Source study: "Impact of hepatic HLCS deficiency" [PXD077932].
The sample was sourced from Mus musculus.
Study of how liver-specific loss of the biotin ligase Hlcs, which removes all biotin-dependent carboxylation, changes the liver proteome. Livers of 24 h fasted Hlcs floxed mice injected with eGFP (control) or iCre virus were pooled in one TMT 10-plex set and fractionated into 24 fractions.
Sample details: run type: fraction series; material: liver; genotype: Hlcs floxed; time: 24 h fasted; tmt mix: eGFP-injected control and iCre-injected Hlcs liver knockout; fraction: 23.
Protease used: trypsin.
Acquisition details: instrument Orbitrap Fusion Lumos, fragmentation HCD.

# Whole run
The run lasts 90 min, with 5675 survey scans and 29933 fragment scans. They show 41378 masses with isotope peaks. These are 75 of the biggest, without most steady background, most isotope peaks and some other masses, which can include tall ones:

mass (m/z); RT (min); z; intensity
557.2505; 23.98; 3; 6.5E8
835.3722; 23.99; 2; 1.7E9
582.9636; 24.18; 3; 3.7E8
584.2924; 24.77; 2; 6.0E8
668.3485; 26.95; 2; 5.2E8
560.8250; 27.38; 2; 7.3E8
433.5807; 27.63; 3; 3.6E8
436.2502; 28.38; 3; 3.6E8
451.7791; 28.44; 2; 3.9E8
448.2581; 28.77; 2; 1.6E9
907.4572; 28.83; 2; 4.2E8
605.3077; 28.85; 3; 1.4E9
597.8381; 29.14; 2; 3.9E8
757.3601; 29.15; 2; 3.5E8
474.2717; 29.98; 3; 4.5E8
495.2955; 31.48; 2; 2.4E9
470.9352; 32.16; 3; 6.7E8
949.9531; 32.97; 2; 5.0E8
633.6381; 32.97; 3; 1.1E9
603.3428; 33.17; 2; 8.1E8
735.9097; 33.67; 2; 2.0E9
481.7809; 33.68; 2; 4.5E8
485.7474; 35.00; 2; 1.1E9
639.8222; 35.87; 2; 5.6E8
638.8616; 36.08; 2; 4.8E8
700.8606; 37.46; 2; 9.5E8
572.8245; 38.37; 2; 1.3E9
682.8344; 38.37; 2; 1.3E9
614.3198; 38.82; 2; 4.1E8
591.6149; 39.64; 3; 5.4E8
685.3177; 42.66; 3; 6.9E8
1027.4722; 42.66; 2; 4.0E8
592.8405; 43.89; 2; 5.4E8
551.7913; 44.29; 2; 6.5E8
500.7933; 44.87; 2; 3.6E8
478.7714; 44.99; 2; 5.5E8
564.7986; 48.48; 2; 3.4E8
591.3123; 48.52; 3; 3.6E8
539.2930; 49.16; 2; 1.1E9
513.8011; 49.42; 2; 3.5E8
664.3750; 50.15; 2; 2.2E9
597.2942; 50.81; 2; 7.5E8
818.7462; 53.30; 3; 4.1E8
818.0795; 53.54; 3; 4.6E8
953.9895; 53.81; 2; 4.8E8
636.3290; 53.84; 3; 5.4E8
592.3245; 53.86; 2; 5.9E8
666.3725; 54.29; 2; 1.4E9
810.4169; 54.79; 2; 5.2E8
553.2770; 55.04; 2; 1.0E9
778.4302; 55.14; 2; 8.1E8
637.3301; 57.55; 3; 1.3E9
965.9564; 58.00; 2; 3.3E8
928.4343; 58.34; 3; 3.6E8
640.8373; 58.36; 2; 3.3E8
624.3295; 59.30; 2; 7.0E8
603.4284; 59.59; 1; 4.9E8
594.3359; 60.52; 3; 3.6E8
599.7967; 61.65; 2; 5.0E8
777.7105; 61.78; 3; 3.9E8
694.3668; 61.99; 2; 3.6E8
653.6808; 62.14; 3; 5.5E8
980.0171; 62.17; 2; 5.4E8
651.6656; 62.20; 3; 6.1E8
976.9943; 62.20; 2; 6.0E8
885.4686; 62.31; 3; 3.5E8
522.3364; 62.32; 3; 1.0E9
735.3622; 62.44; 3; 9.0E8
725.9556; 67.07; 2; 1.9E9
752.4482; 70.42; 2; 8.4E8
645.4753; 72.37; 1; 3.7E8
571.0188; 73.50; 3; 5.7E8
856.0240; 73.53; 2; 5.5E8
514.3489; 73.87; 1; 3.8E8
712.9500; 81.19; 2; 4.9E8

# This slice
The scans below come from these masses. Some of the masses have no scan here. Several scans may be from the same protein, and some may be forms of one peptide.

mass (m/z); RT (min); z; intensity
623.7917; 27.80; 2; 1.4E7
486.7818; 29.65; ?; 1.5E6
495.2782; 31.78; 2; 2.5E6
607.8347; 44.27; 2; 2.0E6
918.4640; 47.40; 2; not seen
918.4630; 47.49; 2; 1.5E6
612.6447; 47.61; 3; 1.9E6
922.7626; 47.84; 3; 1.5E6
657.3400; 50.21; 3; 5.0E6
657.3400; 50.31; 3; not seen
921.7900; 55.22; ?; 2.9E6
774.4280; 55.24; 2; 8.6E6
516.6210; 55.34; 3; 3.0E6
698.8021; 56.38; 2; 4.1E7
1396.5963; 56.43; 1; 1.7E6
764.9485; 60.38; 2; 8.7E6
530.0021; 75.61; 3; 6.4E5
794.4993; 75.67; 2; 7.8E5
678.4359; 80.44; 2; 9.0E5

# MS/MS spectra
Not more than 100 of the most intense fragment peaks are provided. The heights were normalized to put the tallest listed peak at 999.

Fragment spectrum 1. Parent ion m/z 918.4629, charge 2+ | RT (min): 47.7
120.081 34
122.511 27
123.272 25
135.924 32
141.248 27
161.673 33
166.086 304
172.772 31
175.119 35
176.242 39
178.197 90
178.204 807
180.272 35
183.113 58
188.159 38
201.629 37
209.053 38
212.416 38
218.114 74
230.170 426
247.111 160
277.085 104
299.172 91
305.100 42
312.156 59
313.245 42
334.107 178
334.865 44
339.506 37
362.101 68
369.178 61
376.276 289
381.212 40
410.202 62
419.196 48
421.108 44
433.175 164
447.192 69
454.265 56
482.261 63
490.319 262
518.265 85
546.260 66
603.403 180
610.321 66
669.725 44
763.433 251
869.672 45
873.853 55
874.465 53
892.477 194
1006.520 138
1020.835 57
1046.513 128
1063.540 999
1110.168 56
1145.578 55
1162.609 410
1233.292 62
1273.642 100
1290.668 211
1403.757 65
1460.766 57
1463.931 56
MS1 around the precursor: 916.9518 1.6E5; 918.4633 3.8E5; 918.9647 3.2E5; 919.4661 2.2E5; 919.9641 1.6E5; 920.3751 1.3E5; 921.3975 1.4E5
Peak identities:
ion	m/z
y1	376.276
y2	490.319
y3	603.403
y4	763.433
y5	892.477
y6	1006.520
y7	1063.540
y8	1162.609
y9	1290.668
y10	1403.757
y11	1460.766
b2	247.111
b4	433.175
b5	546.260
y5-H2O	874.465
y7-NH3	1046.513
y8-NH3	1145.578
y9-NH3	1273.642
b2-CH4SO	183.113
b3-CH4SO	312.156
b4-CH4SO	369.178
b5-CH4SO	482.261
b6-CH4SO	610.321
a5	518.265
M[Oxidation]E internal	277.085
GLQ internal	299.172
M[Oxidation]EG internal	334.107
M[Oxidation]EGL internal	447.192
intact tag	230.170
Peptide candidates: {"VM[Oxidation]EGLQVGNEC[Carbamidomethyl]LNK[TMT6plex]": 0.99}
From: Charged multivesicular body protein 6 (Chmp6, P0C0A3)

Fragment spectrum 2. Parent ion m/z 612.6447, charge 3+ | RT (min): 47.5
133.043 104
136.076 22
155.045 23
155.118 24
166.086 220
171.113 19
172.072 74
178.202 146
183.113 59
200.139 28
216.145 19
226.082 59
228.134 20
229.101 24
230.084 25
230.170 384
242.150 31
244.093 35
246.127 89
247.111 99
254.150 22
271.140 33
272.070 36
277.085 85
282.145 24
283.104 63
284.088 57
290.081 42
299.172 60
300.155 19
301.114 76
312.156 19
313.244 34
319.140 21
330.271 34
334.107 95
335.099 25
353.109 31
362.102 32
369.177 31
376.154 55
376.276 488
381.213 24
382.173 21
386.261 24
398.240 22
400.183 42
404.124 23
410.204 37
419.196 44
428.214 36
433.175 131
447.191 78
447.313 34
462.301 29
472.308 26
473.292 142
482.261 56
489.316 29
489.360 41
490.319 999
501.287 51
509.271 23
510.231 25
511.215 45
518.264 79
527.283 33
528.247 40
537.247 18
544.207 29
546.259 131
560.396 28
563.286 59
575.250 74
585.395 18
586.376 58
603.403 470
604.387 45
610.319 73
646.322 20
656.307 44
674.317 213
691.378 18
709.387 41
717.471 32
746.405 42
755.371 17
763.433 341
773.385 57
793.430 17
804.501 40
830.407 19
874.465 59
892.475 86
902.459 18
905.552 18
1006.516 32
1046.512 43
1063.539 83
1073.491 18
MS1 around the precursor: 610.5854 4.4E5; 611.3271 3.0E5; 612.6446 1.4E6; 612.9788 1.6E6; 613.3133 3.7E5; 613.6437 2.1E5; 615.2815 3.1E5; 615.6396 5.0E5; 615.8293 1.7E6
Same neutral mass as scan 1, in a different charge state and at about the same time. The peaks in common include scan 1's b5, y1, y2, y3, y4, y5, y6 and y7.
Peak identities:
ion	m/z
y1	376.276
y2	490.319
y3	603.403
y4	763.433
y5	892.475
y6	1006.516
y7	1063.539
b2	247.111
b3	376.154
b4	433.175
b5	546.259
b6	674.317
b7	773.385
b8	830.407
b10	1073.491
y2-H2O	472.308
y2-NH3	473.292
y3-H2O	585.395
y3-NH3	586.376
y4-NH3	746.405
y5-H2O	874.465
y7-NH3	1046.512
b2-CH4SO	183.113
b2-H2O	229.101
b3-CH4SO	312.156
b4-CH4SO	369.177
b5-CH4SO	482.261
b5-H2O	528.247
b6-CH4SO	610.319
b6-H2O	656.307
b7-CH4SO	709.387
b7-H2O	755.371
a5	518.264
a6	646.322
GL internal	171.113
GN internal	172.072
QV-CO internal	200.139
NE-H2O internal	226.082
QV internal	228.134
LQ internal	242.150
NE internal	244.093
VGN internal	271.140
EC[Carbamidomethyl]-H2O internal	272.070
M[Oxidation]E internal	277.085
EGL-H2O internal	282.145
GNE-H2O internal	283.104
EC[Carbamidomethyl] internal	290.081
GLQ internal	299.172
EGL internal	300.155
GNE internal	301.114
M[Oxidation]EG internal	334.107
GLQV internal	398.240
VGNE internal	400.183
NEC[Carbamidomethyl] internal	404.124
EGLQ internal	428.214
M[Oxidation]EGL internal	447.191
imm(C(cam))	133.043
intact tag	230.170
Peptide candidates: {"VM[Oxidation]EGLQVGNEC[Carbamidomethyl]LNK[TMT6plex]": 0.99}
From: Charged multivesicular body protein 6 (Chmp6, P0C0A3)

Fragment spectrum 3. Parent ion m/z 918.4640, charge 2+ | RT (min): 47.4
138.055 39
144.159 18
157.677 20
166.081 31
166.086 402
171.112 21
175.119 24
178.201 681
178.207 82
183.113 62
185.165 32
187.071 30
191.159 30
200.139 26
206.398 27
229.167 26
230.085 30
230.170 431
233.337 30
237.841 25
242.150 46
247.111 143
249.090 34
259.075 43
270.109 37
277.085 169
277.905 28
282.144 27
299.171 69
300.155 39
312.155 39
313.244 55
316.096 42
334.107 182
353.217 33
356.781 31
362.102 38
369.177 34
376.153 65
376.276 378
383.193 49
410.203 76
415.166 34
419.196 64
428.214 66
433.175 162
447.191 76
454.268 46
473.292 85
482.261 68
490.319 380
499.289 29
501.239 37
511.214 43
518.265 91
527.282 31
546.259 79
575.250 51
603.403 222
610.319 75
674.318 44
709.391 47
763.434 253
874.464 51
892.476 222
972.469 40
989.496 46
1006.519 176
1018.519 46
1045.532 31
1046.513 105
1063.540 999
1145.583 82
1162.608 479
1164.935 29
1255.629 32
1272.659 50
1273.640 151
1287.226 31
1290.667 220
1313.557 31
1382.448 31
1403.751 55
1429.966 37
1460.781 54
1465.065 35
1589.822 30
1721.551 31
Same neutral mass as scan 2, in a different charge state and at about the same time. Recurring here: scan 2's b6, y1, y2, y3, y4, y5, y6 and y7.
Peak identities:
ion	m/z
y1	376.276
y2	490.319
y3	603.403
y4	763.434
y5	892.476
y6	1006.519
y7	1063.540
y8	1162.608
y9	1290.667
y10	1403.751
y11	1460.781
y12	1589.822
b2	247.111
b3	376.153
b4	433.175
b5	546.259
b6	674.318
y2-NH3	473.292
y5-H2O	874.464
y6-NH3	989.496
y7-H2O	1045.532
y7-NH3	1046.513
y8-NH3	1145.583
y9-H2O	1272.659
y9-NH3	1273.640
b2-CH4SO	183.113
b3-CH4SO	312.155
b4-CH4SO	369.177
b4-H2O	415.166
b5-CH4SO	482.261
b6-CH4SO	610.319
b7-CH4SO	709.391
a5	518.265
GL internal	171.112
EG internal	187.071
LQ internal	242.150
M[Oxidation]E-CO internal	249.090
M[Oxidation]E-H2O internal	259.075
M[Oxidation]E internal	277.085
EGL-H2O internal	282.144
GLQ internal	299.171
EGL internal	300.155
M[Oxidation]EG-H2O internal	316.096
M[Oxidation]EG internal	334.107
EGLQ internal	428.214
M[Oxidation]EGL internal	447.191
intact tag	230.170
Peptide candidates: {"VM[Oxidation]EGLQVGNEC[Carbamidomethyl]LNK[TMT6plex]": 0.99}
From: Charged multivesicular body protein 6 (Chmp6, P0C0A3)

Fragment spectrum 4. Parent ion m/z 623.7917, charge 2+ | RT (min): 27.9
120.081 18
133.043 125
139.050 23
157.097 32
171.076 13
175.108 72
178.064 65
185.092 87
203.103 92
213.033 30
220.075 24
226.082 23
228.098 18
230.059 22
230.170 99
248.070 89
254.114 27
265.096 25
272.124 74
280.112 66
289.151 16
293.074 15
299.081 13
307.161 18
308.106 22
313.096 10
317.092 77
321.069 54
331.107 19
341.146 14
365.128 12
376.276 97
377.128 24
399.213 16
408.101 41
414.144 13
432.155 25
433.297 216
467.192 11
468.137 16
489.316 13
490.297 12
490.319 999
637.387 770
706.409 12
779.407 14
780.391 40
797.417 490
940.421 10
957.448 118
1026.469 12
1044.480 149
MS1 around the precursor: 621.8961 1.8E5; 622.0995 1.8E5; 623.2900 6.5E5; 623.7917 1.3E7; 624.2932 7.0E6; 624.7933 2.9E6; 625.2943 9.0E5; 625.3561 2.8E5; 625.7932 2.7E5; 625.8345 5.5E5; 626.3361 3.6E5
Peak identities:
ion	m/z
y1	376.276
y2	433.297
y3	490.319
y4	637.387
y5	797.417
y5²⁺	399.213
y6	957.448
y7	1044.480
b2	203.103
y5-NH3	780.391
y6-NH3	940.421
y7-H2O	1026.469
b2-H2O	185.092
b3-H2O	272.124
b4-H2O	432.155
a2	175.108
SC[Carbamidomethyl]-CO internal	220.075
SC[Carbamidomethyl]-H2O internal	230.059
SC[Carbamidomethyl] internal	248.070
C[Carbamidomethyl]F-CO internal	280.112
C[Carbamidomethyl]C[Carbamidomethyl]-CO internal	293.074
C[Carbamidomethyl]F internal	308.106
C[Carbamidomethyl]C[Carbamidomethyl] internal	321.069
C[Carbamidomethyl]FG internal	365.128
SC[Carbamidomethyl]C[Carbamidomethyl] internal	408.101
C[Carbamidomethyl]C[Carbamidomethyl]F internal	468.137
imm(F)	120.081
imm(C(cam))	133.043
intact tag	230.170
Peptide candidates: {"TTSC[Carbamidomethyl]C[Carbamidomethyl]FGGK[TMT6plex]": 0.99}
From: Regucalcin (Rgn, Q64374)

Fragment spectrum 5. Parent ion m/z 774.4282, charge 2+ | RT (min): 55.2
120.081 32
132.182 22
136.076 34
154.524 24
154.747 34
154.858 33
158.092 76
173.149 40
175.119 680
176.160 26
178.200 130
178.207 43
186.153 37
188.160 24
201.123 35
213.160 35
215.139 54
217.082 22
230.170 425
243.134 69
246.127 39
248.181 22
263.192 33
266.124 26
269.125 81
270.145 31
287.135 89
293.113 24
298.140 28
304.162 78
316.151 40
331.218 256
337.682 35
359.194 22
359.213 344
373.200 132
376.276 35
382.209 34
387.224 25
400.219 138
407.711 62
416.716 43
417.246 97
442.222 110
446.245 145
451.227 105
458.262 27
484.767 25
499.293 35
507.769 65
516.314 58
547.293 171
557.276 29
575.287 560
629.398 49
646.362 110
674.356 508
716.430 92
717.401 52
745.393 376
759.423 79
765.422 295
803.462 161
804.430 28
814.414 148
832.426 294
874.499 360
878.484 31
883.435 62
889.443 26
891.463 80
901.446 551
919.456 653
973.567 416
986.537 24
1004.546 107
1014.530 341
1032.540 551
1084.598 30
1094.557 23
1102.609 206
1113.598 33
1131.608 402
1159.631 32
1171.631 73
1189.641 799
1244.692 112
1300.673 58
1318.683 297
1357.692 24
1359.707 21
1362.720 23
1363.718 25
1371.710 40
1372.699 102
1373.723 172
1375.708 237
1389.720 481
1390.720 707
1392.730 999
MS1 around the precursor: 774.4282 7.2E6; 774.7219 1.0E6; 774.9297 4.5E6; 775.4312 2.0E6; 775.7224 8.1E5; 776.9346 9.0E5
Peak identities:
ion	m/z
y1	175.119
y2	304.162
y3	417.246
y4	516.314
y5	629.398
y6	716.430
y7	803.462
y8	874.499
y9	973.567
y10	1102.609
y11	1189.641
b1	359.213
b2	446.245
b3	575.287
b4	674.356
b5	745.393
b6	832.426
b7	919.456
b8	1032.540
b9	1131.608
b10	1244.692
b11	1373.723
y1-NH3	158.092
y2-NH3	287.135
y3-NH3	400.219
y10-H2O	1084.598
y11-H2O	1171.631
b3-H2O	557.276
b6-H2O	814.414
b7-H2O	901.446
b8-H2O	1014.530
b9-H2O	1113.598
a1	331.218
a3	547.293
a4	646.362
a5	717.401
a6	804.430
a7	891.463
a8	1004.546
precursor-H2O²⁺	765.422
SL internal	201.123
LV internal	213.160
LE-CO internal	215.139
SE internal	217.082
LE internal	243.134
SEV-H2O internal	298.140
SEV internal	316.151
ASSL internal	359.194
SSLV internal	387.224
intact tag	230.170
Peptide candidates: {"[TMT6plex]-ESEVASSLVLER": 0.99}
From: Single-stranded DNA-binding protein, mitochondrial (Ssbp1, Q9CYR0)

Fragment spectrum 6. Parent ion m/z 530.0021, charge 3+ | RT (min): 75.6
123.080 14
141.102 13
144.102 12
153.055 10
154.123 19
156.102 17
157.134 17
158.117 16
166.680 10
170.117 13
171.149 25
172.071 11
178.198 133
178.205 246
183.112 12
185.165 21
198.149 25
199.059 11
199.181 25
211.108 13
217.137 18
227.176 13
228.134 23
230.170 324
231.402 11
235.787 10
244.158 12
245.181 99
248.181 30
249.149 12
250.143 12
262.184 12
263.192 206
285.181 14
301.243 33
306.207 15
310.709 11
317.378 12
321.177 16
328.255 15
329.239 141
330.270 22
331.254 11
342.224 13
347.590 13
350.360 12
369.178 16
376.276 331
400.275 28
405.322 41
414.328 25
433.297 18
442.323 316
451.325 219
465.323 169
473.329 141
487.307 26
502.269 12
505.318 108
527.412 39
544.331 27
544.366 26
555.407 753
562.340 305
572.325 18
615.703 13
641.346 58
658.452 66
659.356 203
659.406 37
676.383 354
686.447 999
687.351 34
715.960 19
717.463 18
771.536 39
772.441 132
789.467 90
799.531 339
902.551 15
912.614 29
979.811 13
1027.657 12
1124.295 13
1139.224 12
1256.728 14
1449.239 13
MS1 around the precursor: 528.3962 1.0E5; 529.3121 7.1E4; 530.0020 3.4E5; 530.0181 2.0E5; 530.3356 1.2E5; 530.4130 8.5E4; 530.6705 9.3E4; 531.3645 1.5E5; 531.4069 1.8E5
Peak identities:
ion	m/z
y1	376.276
y2	505.318
y3	562.340
y4	676.383
y5	789.467
y6	902.551
b1	329.239
b2	442.323
b3	555.407
b4	686.447
b5	799.531
b6	912.614
y2-H2O	487.307
y2-H2O²⁺	244.158
y3-H2O	544.331
y4-NH3	659.356
y5-NH3	772.441
a1	301.243
a2	414.328
a3	527.412
a4	658.452
a5	771.536
NG internal	172.071
II-CO internal	199.181
II internal	227.176
LN internal	228.134
intact tag	230.170
Peptide candidates: {"[TMT6plex]-VIIMILNGEK[TMT6plex]": 0.99}
From: Coatomer subunit beta (Copb1, Q9JIF7)

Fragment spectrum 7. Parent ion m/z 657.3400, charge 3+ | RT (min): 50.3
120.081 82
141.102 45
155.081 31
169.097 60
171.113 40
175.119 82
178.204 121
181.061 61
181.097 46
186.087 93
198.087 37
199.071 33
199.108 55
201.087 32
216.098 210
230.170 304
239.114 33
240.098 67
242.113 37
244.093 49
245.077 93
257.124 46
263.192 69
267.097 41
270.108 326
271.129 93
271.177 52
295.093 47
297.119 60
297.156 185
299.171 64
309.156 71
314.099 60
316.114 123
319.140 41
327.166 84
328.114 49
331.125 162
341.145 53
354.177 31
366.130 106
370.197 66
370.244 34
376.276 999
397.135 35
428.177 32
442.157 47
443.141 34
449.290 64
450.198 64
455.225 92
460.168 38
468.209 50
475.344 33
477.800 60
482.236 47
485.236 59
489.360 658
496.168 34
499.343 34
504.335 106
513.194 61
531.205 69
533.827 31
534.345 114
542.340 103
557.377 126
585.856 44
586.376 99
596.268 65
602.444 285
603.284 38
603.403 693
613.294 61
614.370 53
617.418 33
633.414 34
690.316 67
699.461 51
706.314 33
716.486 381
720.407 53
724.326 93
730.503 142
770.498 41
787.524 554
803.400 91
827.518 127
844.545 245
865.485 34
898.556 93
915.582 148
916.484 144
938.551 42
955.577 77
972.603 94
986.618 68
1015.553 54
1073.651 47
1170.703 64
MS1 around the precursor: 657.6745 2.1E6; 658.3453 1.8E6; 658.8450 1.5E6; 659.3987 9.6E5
Peak identities:
ion	m/z
y1	376.276
y2	489.360
y3	603.403
y4	716.486
y5	844.545
y6	972.603
y7	1073.651
y8	1170.703
y8²⁺	585.856
y11²⁺	720.407
b2	216.098
b3	331.125
b4	460.168
b5	531.205
y3-NH3	586.376
y4-NH3	699.461
y5-NH3	827.518
y6-NH3	955.577
b2-H2O	198.087
b2-NH3	199.071
b3-NH3	314.099
b4-H2O	442.157
b4-NH3	443.141
b5-H2O	513.194
AP-CO internal	141.102
PG internal	155.081
AP internal	169.097
PT-CO internal	171.113
PT-H2O internal	181.097
PT internal	199.108
EA internal	201.087
QD internal	244.093
DE internal	245.077
QQ internal	257.124
PGD internal	270.108
PTQ-H2O internal	309.156
DEA internal	316.114
PTQ internal	327.166
APGD internal	341.145
PTQQ internal	455.225
PGDPT internal	468.209
PGDPTQ internal	596.268
intact tag	230.170
Peptide candidates: {"SQDEAPGDPTQQLNLK[TMT6plex]": 0.99}
From: Fermitin family homolog 3 (Fermt3, Q8K1B8)

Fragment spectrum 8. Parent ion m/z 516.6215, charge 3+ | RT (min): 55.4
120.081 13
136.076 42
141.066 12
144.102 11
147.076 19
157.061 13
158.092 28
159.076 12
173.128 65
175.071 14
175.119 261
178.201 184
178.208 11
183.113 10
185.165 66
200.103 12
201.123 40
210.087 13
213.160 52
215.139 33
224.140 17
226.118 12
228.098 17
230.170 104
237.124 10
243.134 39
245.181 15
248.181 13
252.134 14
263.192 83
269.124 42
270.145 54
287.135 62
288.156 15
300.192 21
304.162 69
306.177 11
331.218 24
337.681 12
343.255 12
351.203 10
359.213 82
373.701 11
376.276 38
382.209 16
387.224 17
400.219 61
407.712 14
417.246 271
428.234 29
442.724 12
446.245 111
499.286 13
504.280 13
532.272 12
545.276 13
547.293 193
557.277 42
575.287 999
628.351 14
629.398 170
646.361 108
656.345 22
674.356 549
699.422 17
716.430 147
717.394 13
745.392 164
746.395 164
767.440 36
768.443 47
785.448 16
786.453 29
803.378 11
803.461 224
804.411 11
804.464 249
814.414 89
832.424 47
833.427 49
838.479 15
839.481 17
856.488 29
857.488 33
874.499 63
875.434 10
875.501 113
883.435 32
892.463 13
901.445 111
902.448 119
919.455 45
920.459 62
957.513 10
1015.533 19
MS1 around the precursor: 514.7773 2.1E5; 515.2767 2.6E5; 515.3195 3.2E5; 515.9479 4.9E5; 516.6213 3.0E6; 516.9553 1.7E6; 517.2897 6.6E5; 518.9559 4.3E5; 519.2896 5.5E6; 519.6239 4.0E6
Same neutral mass as scan 5, in a different charge state and at about the same time. Shared peaks include scan 5's b7, y1, y2, y3, y5, y6, y7 and y8.
Peak identities:
ion	m/z
y1	175.119
y2	304.162
y3	417.246
y5	629.398
y6	716.430
y7	803.461
y8	874.499
b1	359.213
b2	446.245
b3	575.287
b4	674.356
b5	745.392
b6	832.424
b7	919.455
y1-NH3	158.092
y2-NH3	287.135
y3-NH3	400.219
y4-NH3	499.286
y7-H2O	785.448
y8-H2O	856.488
b2-H2O	428.234
b3-H2O	557.277
b4-H2O	656.345
b6-H2O	814.414
b7-H2O	901.445
a1	331.218
a3	547.293
a4	646.361
a5	717.394
AS-H2O internal	141.066
SS-CO internal	147.076
SS-H2O internal	157.061
AS internal	159.076
SL-CO internal	173.128
SS internal	175.071
SL-H2O internal	183.113
LV-CO internal	185.165
SL internal	201.123
LV internal	213.160
LE-CO internal	215.139
LE internal	243.134
SSL-H2O internal	270.145
SSL internal	288.156
SLV internal	300.192
SSLV internal	387.224
intact tag	230.170
b6 13C	833.427
b7-H2O 13C	902.448
Peptide candidates: {"[TMT6plex]-ESEVASSLVLER": 0.99}
From: Single-stranded DNA-binding protein, mitochondrial (Ssbp1, Q9CYR0)

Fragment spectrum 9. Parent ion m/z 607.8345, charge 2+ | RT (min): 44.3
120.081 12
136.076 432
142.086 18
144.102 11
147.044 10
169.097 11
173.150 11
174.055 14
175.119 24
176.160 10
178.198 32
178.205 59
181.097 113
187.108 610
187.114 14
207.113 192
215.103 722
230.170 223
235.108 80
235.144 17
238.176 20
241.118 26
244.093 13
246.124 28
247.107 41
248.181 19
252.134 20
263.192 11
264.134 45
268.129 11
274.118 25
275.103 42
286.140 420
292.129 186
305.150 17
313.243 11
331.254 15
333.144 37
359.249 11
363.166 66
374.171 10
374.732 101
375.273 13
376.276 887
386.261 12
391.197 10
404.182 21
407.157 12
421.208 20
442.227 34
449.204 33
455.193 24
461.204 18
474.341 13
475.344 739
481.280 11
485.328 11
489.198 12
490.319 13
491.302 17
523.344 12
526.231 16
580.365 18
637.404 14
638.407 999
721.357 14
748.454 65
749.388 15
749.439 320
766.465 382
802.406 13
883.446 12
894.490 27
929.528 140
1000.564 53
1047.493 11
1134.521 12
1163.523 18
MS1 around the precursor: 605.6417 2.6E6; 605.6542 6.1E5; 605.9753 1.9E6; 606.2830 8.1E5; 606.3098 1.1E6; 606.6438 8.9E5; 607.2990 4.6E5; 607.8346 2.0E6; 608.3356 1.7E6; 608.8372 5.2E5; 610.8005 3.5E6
Peak identities:
ion	m/z
y1	376.276
y2	475.344
y3	638.407
y4	766.465
y5	929.528
y6	1000.564
b2	215.103
b3	286.140
b4	449.204
y1-NH3	359.249
y4-H2O	748.454
y4-NH3	749.439
b3-H2O	268.129
a2	187.108
a4	421.208
AY-CO internal	207.113
AY internal	235.108
YQ-CO internal	264.134
YQ internal	292.129
AYQ internal	363.166
QYV internal	391.197
YQY internal	455.193
AYQY internal	526.231
imm(Y)	136.076
intact tag	230.170
Peptide candidates: {"DVAYQYVK[TMT6plex]": 0.99}
From: Single-stranded DNA-binding protein, mitochondrial (Ssbp1, Q9CYR0)

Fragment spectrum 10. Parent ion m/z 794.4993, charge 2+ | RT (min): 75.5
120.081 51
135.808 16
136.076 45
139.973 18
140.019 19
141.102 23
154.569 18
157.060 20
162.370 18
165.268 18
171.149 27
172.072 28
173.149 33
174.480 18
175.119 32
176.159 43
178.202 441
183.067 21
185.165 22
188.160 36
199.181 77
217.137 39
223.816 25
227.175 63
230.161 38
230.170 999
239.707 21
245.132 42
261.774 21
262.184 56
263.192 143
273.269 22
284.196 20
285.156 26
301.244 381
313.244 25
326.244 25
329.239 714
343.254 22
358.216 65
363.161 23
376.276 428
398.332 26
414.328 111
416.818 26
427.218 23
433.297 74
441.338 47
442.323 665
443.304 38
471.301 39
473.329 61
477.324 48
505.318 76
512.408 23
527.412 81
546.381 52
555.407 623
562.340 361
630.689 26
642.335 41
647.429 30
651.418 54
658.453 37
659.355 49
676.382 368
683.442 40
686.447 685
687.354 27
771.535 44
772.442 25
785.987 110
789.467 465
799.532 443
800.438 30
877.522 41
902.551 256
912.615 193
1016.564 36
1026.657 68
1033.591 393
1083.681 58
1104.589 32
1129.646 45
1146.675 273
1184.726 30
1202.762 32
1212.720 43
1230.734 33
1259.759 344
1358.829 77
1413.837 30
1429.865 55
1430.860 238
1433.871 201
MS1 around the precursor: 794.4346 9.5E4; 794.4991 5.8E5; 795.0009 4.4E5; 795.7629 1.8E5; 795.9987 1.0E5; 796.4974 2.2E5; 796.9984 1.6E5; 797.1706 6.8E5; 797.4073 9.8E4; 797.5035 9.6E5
The same neutral mass as scan 6, in a different charge state and at about the same time. Shared peaks include scan 6's b5, b6, y1, y2, y3, y4, y5 and y6.
Peak identities:
ion	m/z
y1	376.276
y2	505.318
y3	562.340
y4	676.382
y5	789.467
y6	902.551
y7	1033.591
y8	1146.675
y9	1259.759
b1	329.239
b2	442.323
b3	555.407
b4	686.447
b5	799.532
b6	912.615
b7	1026.657
b8	1083.681
b9	1212.720
y4-NH3	659.355
y5-NH3	772.442
y7-NH3	1016.564
y8-NH3	1129.646
a1	301.244
a2	414.328
a3	527.412
a4	658.453
a5	771.535
a9	1184.726
precursor-NH3²⁺	785.987
NG internal	172.072
II-CO internal	199.181
IM-CO internal	217.137
II internal	227.175
IM internal	245.132
LNG internal	285.156
IIM internal	358.216
IIMI internal	471.301
intact tag	230.170
Peptide candidates: {"[TMT6plex]-VIIMILNGEK[TMT6plex]": 0.99}
From: Coatomer subunit beta (Copb1, Q9JIF7)

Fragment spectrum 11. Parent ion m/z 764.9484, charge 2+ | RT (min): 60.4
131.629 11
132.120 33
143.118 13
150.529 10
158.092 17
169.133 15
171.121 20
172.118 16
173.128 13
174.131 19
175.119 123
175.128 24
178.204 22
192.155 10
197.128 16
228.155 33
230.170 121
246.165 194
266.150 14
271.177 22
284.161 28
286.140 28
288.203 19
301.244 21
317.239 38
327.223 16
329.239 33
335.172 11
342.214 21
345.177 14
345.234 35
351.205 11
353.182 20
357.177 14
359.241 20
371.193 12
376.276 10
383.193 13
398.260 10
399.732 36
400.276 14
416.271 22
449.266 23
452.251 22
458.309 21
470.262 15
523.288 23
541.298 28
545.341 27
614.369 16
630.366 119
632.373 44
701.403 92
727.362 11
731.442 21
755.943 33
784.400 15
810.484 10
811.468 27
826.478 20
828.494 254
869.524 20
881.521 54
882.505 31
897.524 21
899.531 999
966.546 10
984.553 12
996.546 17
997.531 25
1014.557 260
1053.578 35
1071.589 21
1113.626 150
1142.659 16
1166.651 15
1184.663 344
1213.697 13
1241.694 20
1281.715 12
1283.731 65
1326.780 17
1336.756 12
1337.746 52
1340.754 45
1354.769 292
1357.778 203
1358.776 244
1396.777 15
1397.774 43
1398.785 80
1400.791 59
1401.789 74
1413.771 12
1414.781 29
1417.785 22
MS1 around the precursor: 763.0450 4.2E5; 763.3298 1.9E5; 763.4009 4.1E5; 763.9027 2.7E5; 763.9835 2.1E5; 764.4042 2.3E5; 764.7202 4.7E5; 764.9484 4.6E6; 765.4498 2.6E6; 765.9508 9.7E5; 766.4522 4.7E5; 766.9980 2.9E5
Peak identities: none made
Peptide candidates: unidentified

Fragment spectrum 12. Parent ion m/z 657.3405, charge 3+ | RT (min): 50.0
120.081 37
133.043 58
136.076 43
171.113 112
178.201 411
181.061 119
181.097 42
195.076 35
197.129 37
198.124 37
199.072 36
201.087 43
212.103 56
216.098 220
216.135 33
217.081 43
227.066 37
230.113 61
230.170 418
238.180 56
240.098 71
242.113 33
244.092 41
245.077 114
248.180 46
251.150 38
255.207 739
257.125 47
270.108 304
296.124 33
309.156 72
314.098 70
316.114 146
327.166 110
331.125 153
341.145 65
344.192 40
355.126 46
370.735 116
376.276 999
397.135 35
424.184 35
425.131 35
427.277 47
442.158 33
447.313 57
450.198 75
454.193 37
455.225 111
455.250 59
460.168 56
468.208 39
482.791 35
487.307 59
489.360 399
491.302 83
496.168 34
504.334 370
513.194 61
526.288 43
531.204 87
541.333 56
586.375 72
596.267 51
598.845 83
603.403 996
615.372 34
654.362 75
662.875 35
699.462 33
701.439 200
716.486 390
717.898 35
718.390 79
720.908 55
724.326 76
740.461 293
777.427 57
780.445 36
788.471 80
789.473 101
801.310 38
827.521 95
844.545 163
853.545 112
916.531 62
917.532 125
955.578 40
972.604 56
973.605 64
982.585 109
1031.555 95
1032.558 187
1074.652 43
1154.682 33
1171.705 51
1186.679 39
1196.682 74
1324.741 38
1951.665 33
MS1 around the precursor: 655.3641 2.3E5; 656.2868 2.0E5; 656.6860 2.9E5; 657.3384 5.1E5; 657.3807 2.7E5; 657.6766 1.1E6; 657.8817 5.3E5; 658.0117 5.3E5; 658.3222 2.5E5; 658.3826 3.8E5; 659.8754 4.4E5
Same precursor as scan 7 and at about the same time. The peaks in common include scan 7's b4, b5, y1, y2, y3, y4, y5 and y6.
Peak identities:
ion	m/z
y1	376.276
y2	489.360
y3	603.403
y4	716.486
y5	844.545
y6	972.604
b2	216.098
b3	331.125
b4	460.168
b5	531.204
y3-NH3	586.375
y4-NH3	699.462
y5-NH3	827.521
y6-NH3	955.578
y10-H2O	1324.741
y10-H2O²⁺	662.875
b2-NH3	199.072
b3-NH3	314.098
b4-H2O	442.158
b5-H2O	513.194
PGD internal	270.108
PTQ-H2O internal	309.156
DEA internal	316.114
PTQ internal	327.166
APGD internal	341.145
PTQQ internal	455.225
PGDPT internal	468.208
PGDPTQ internal	596.267
intact tag	230.170
y6 13C	973.605
Peptide candidates: {"SQDEAPGDPTQQLNLK[TMT6plex]": 0.99}
From: Fermitin family homolog 3 (Fermt3, Q8K1B8)

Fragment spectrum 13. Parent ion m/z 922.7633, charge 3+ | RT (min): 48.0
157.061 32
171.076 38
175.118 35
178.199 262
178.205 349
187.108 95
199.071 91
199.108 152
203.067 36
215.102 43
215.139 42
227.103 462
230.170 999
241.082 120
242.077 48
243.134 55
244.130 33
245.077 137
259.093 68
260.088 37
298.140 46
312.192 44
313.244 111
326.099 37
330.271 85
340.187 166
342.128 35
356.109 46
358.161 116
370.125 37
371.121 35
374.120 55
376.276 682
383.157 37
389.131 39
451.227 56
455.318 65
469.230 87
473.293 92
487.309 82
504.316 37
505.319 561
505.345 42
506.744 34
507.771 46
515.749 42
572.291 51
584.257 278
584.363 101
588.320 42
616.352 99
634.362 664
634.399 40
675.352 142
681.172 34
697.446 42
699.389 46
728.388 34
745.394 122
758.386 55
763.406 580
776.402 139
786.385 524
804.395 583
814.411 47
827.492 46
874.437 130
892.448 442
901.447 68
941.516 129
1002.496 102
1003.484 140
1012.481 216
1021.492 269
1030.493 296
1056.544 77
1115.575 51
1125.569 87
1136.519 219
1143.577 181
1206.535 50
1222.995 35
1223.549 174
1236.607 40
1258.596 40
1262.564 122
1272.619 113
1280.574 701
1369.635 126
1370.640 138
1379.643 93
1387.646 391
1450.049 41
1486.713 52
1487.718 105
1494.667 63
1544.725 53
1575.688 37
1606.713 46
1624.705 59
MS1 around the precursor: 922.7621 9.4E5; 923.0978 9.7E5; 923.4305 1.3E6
Peak identities:
ion	m/z
y1	376.276
y2	505.319
y3	634.362
y4	763.406
y5	892.448
y6	1021.492
y7	1136.519
y8	1223.549
y9	1280.574
y10	1379.643
y11	1494.667
b5	804.395
b6	901.447
b6²⁺	451.227
b7	1030.493
b7²⁺	515.749
b8	1143.577
b8²⁺	572.291
b9	1272.619
b10	1387.646
b11	1486.713
y2-H2O	487.309
y3-H2O	616.352
y4-H2O	745.394
y5-H2O	874.437
y6-H2O	1003.484
y9-H2O	1262.564
b2-H2O	199.071
b5-H2O	786.385
b7-H2O	1012.481
b7-H2O²⁺	506.744
b8-H2O	1125.569
b10-H2O	1369.635
a5	776.402
a7	1002.496
a8	1115.575
DV-CO internal	187.108
PE-CO internal	199.108
SD internal	203.067
DV internal	215.102
EI-CO internal	215.139
PE internal	227.103
EE-H2O internal	241.082
GSD-H2O internal	242.077
EI internal	243.134
VGS internal	244.130
ED internal	245.077
EE internal	259.093
GSD internal	260.088
PEI internal	340.187
DEE-H2O internal	356.109
IED internal	358.161
DEE internal	374.120
GSDE internal	389.131
K[TMT6plex]P internal	455.318
PEIE internal	469.230
DK[TMT6plex] internal	473.293
PEIED internal	584.257
K[TMT6plex]PE internal	584.363
DDK[TMT6plex] internal	588.320
SDDK[TMT6plex] internal	675.352
K[TMT6plex]PEI internal	697.446
DK[TMT6plex]PE internal	699.389
intact tag	230.170
b10-H2O 13C	1370.640
Peptide candidates: {"ESDDK[TMT6plex]PEIEDVGSDEEEEEK[TMT6plex]": 0.99}
From: Heat shock protein HSP 90-alpha (Hsp90aa1, P07901)

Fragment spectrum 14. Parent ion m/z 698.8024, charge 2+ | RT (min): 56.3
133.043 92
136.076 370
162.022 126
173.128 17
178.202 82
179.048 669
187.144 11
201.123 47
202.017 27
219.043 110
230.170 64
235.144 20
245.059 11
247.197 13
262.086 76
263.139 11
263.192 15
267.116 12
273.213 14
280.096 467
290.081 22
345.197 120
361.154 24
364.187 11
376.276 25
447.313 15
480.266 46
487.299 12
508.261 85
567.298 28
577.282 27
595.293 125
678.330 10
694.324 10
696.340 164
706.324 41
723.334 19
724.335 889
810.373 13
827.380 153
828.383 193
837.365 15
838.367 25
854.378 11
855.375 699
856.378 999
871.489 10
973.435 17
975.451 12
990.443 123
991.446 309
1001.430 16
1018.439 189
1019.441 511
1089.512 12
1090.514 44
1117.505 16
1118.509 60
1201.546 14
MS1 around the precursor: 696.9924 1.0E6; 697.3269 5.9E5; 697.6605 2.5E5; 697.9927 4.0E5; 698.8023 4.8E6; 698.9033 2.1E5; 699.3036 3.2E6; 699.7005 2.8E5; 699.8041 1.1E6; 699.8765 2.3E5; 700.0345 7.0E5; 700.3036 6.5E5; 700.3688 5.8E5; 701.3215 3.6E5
Peak identities:
ion	m/z
y1	179.048
y2	280.096
b1	345.197
b2	508.261
b3	595.293
b4	724.335
b5	855.375
b6	1018.439
b7	1117.505
y2-H2O	262.086
y3-H2O	361.154
b3-H2O	577.282
b4-H2O	706.324
b5-H2O	837.365
a2	480.266
a3	567.298
a4	696.340
a5	827.380
a6	990.443
a7	1089.512
VT-CO internal	173.128
VT internal	201.123
YV-CO internal	235.144
YV internal	263.139
YVT internal	364.187
imm(C(cam))	133.043
imm(Y)	136.076
intact tag	230.170
Peptide candidates: {"[TMT6plex]-DYSEMYVTC[Carbamidomethyl]": 0.99}
From: Regucalcin (Rgn, Q64374)

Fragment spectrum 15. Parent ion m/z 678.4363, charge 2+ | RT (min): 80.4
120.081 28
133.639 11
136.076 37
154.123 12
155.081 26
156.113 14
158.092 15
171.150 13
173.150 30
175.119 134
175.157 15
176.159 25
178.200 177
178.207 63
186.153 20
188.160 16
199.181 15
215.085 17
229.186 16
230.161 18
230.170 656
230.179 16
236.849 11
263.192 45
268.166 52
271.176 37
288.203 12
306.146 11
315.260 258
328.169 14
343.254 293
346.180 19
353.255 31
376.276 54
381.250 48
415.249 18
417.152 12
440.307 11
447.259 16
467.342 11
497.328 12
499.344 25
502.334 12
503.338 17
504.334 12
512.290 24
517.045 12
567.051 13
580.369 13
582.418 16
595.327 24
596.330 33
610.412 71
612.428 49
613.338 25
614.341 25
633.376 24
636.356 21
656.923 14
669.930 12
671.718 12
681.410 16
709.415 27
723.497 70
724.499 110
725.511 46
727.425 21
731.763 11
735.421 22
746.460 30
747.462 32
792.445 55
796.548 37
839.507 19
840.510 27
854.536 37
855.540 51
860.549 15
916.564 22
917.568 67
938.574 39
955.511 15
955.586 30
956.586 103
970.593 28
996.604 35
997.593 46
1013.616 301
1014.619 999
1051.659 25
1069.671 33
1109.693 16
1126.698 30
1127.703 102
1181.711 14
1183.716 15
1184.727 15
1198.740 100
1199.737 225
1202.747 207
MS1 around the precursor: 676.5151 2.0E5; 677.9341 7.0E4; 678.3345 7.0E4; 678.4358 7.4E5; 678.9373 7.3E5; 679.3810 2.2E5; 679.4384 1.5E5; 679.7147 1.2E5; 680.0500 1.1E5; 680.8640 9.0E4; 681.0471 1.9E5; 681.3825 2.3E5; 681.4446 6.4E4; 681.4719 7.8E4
Peak identities:
ion	m/z
y1	175.119
y2	288.203
y4	502.334
y5	633.376
y6	746.460
y8	916.564
y9	1013.616
b1	343.254
b2	440.307
b3	497.328
b4	610.412
b5	723.497
b6	854.536
b7	955.586
y1-NH3	158.092
y2-NH3	271.176
a1	315.260
a4	582.418
PGL internal	268.166
LMT-H2O internal	328.169
LMT internal	346.180
PGLL internal	381.250
PGLLM internal	512.290
PGLLMT internal	613.338
intact tag	230.170
Peptide candidates: {"[TMT6plex]-LPGLLMTIIR": 0.99}
From: Coatomer subunit beta (Copb1, Q9JIF7)

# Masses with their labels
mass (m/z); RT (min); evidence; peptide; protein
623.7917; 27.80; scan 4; TTSC[Carbamidomethyl]C[Carbamidomethyl]FGGK[TMT6plex]; Rgn
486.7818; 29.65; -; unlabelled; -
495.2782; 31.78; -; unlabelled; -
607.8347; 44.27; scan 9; DVAYQYVK[TMT6plex]; Ssbp1
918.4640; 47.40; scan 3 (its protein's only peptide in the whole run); VM[Oxidation]EGLQVGNEC[Carbamidomethyl]LNK[TMT6plex]; Chmp6 (rests on one peptide)
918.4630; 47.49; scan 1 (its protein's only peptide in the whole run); VM[Oxidation]EGLQVGNEC[Carbamidomethyl]LNK[TMT6plex]; Chmp6 (rests on one peptide)
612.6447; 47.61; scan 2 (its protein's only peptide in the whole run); VM[Oxidation]EGLQVGNEC[Carbamidomethyl]LNK[TMT6plex]; Chmp6 (rests on one peptide)
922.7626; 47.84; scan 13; ESDDK[TMT6plex]PEIEDVGSDEEEEEK[TMT6plex]; Hsp90aa1
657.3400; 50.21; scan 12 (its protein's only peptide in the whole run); SQDEAPGDPTQQLNLK[TMT6plex]; Fermt3 (rests on one peptide)
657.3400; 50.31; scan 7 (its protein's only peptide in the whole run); SQDEAPGDPTQQLNLK[TMT6plex]; Fermt3 (rests on one peptide)
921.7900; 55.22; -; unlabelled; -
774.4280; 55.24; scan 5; [TMT6plex]-ESEVASSLVLER; Ssbp1
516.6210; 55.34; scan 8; [TMT6plex]-ESEVASSLVLER; Ssbp1
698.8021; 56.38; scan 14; [TMT6plex]-DYSEMYVTC[Carbamidomethyl]; Rgn
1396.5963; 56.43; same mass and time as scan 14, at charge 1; [TMT6plex]-DYSEMYVTC[Carbamidomethyl]; Rgn
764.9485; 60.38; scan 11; unlabelled; -
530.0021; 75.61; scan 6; [TMT6plex]-VIIMILNGEK[TMT6plex]; Copb1
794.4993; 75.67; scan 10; [TMT6plex]-VIIMILNGEK[TMT6plex]; Copb1
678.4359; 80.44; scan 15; [TMT6plex]-LPGLLMTIIR; Copb1

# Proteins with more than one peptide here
- Scans 4 and 14: 2 peptides of Regucalcin (Rgn, Q64374). These scans cover residues 245-262 of its 299 residues.
- Scans 5, 8 and 9: 2 peptides of Single-stranded DNA-binding protein, mitochondrial (Ssbp1, Q9CYR0). These scans cover residues 17-28 and 96-103 of its 152 residues.
- Scans 6, 10 and 15: 2 peptides of Coatomer subunit beta (Copb1, Q9JIF7). These scans cover residues 45-64 of its 953 residues.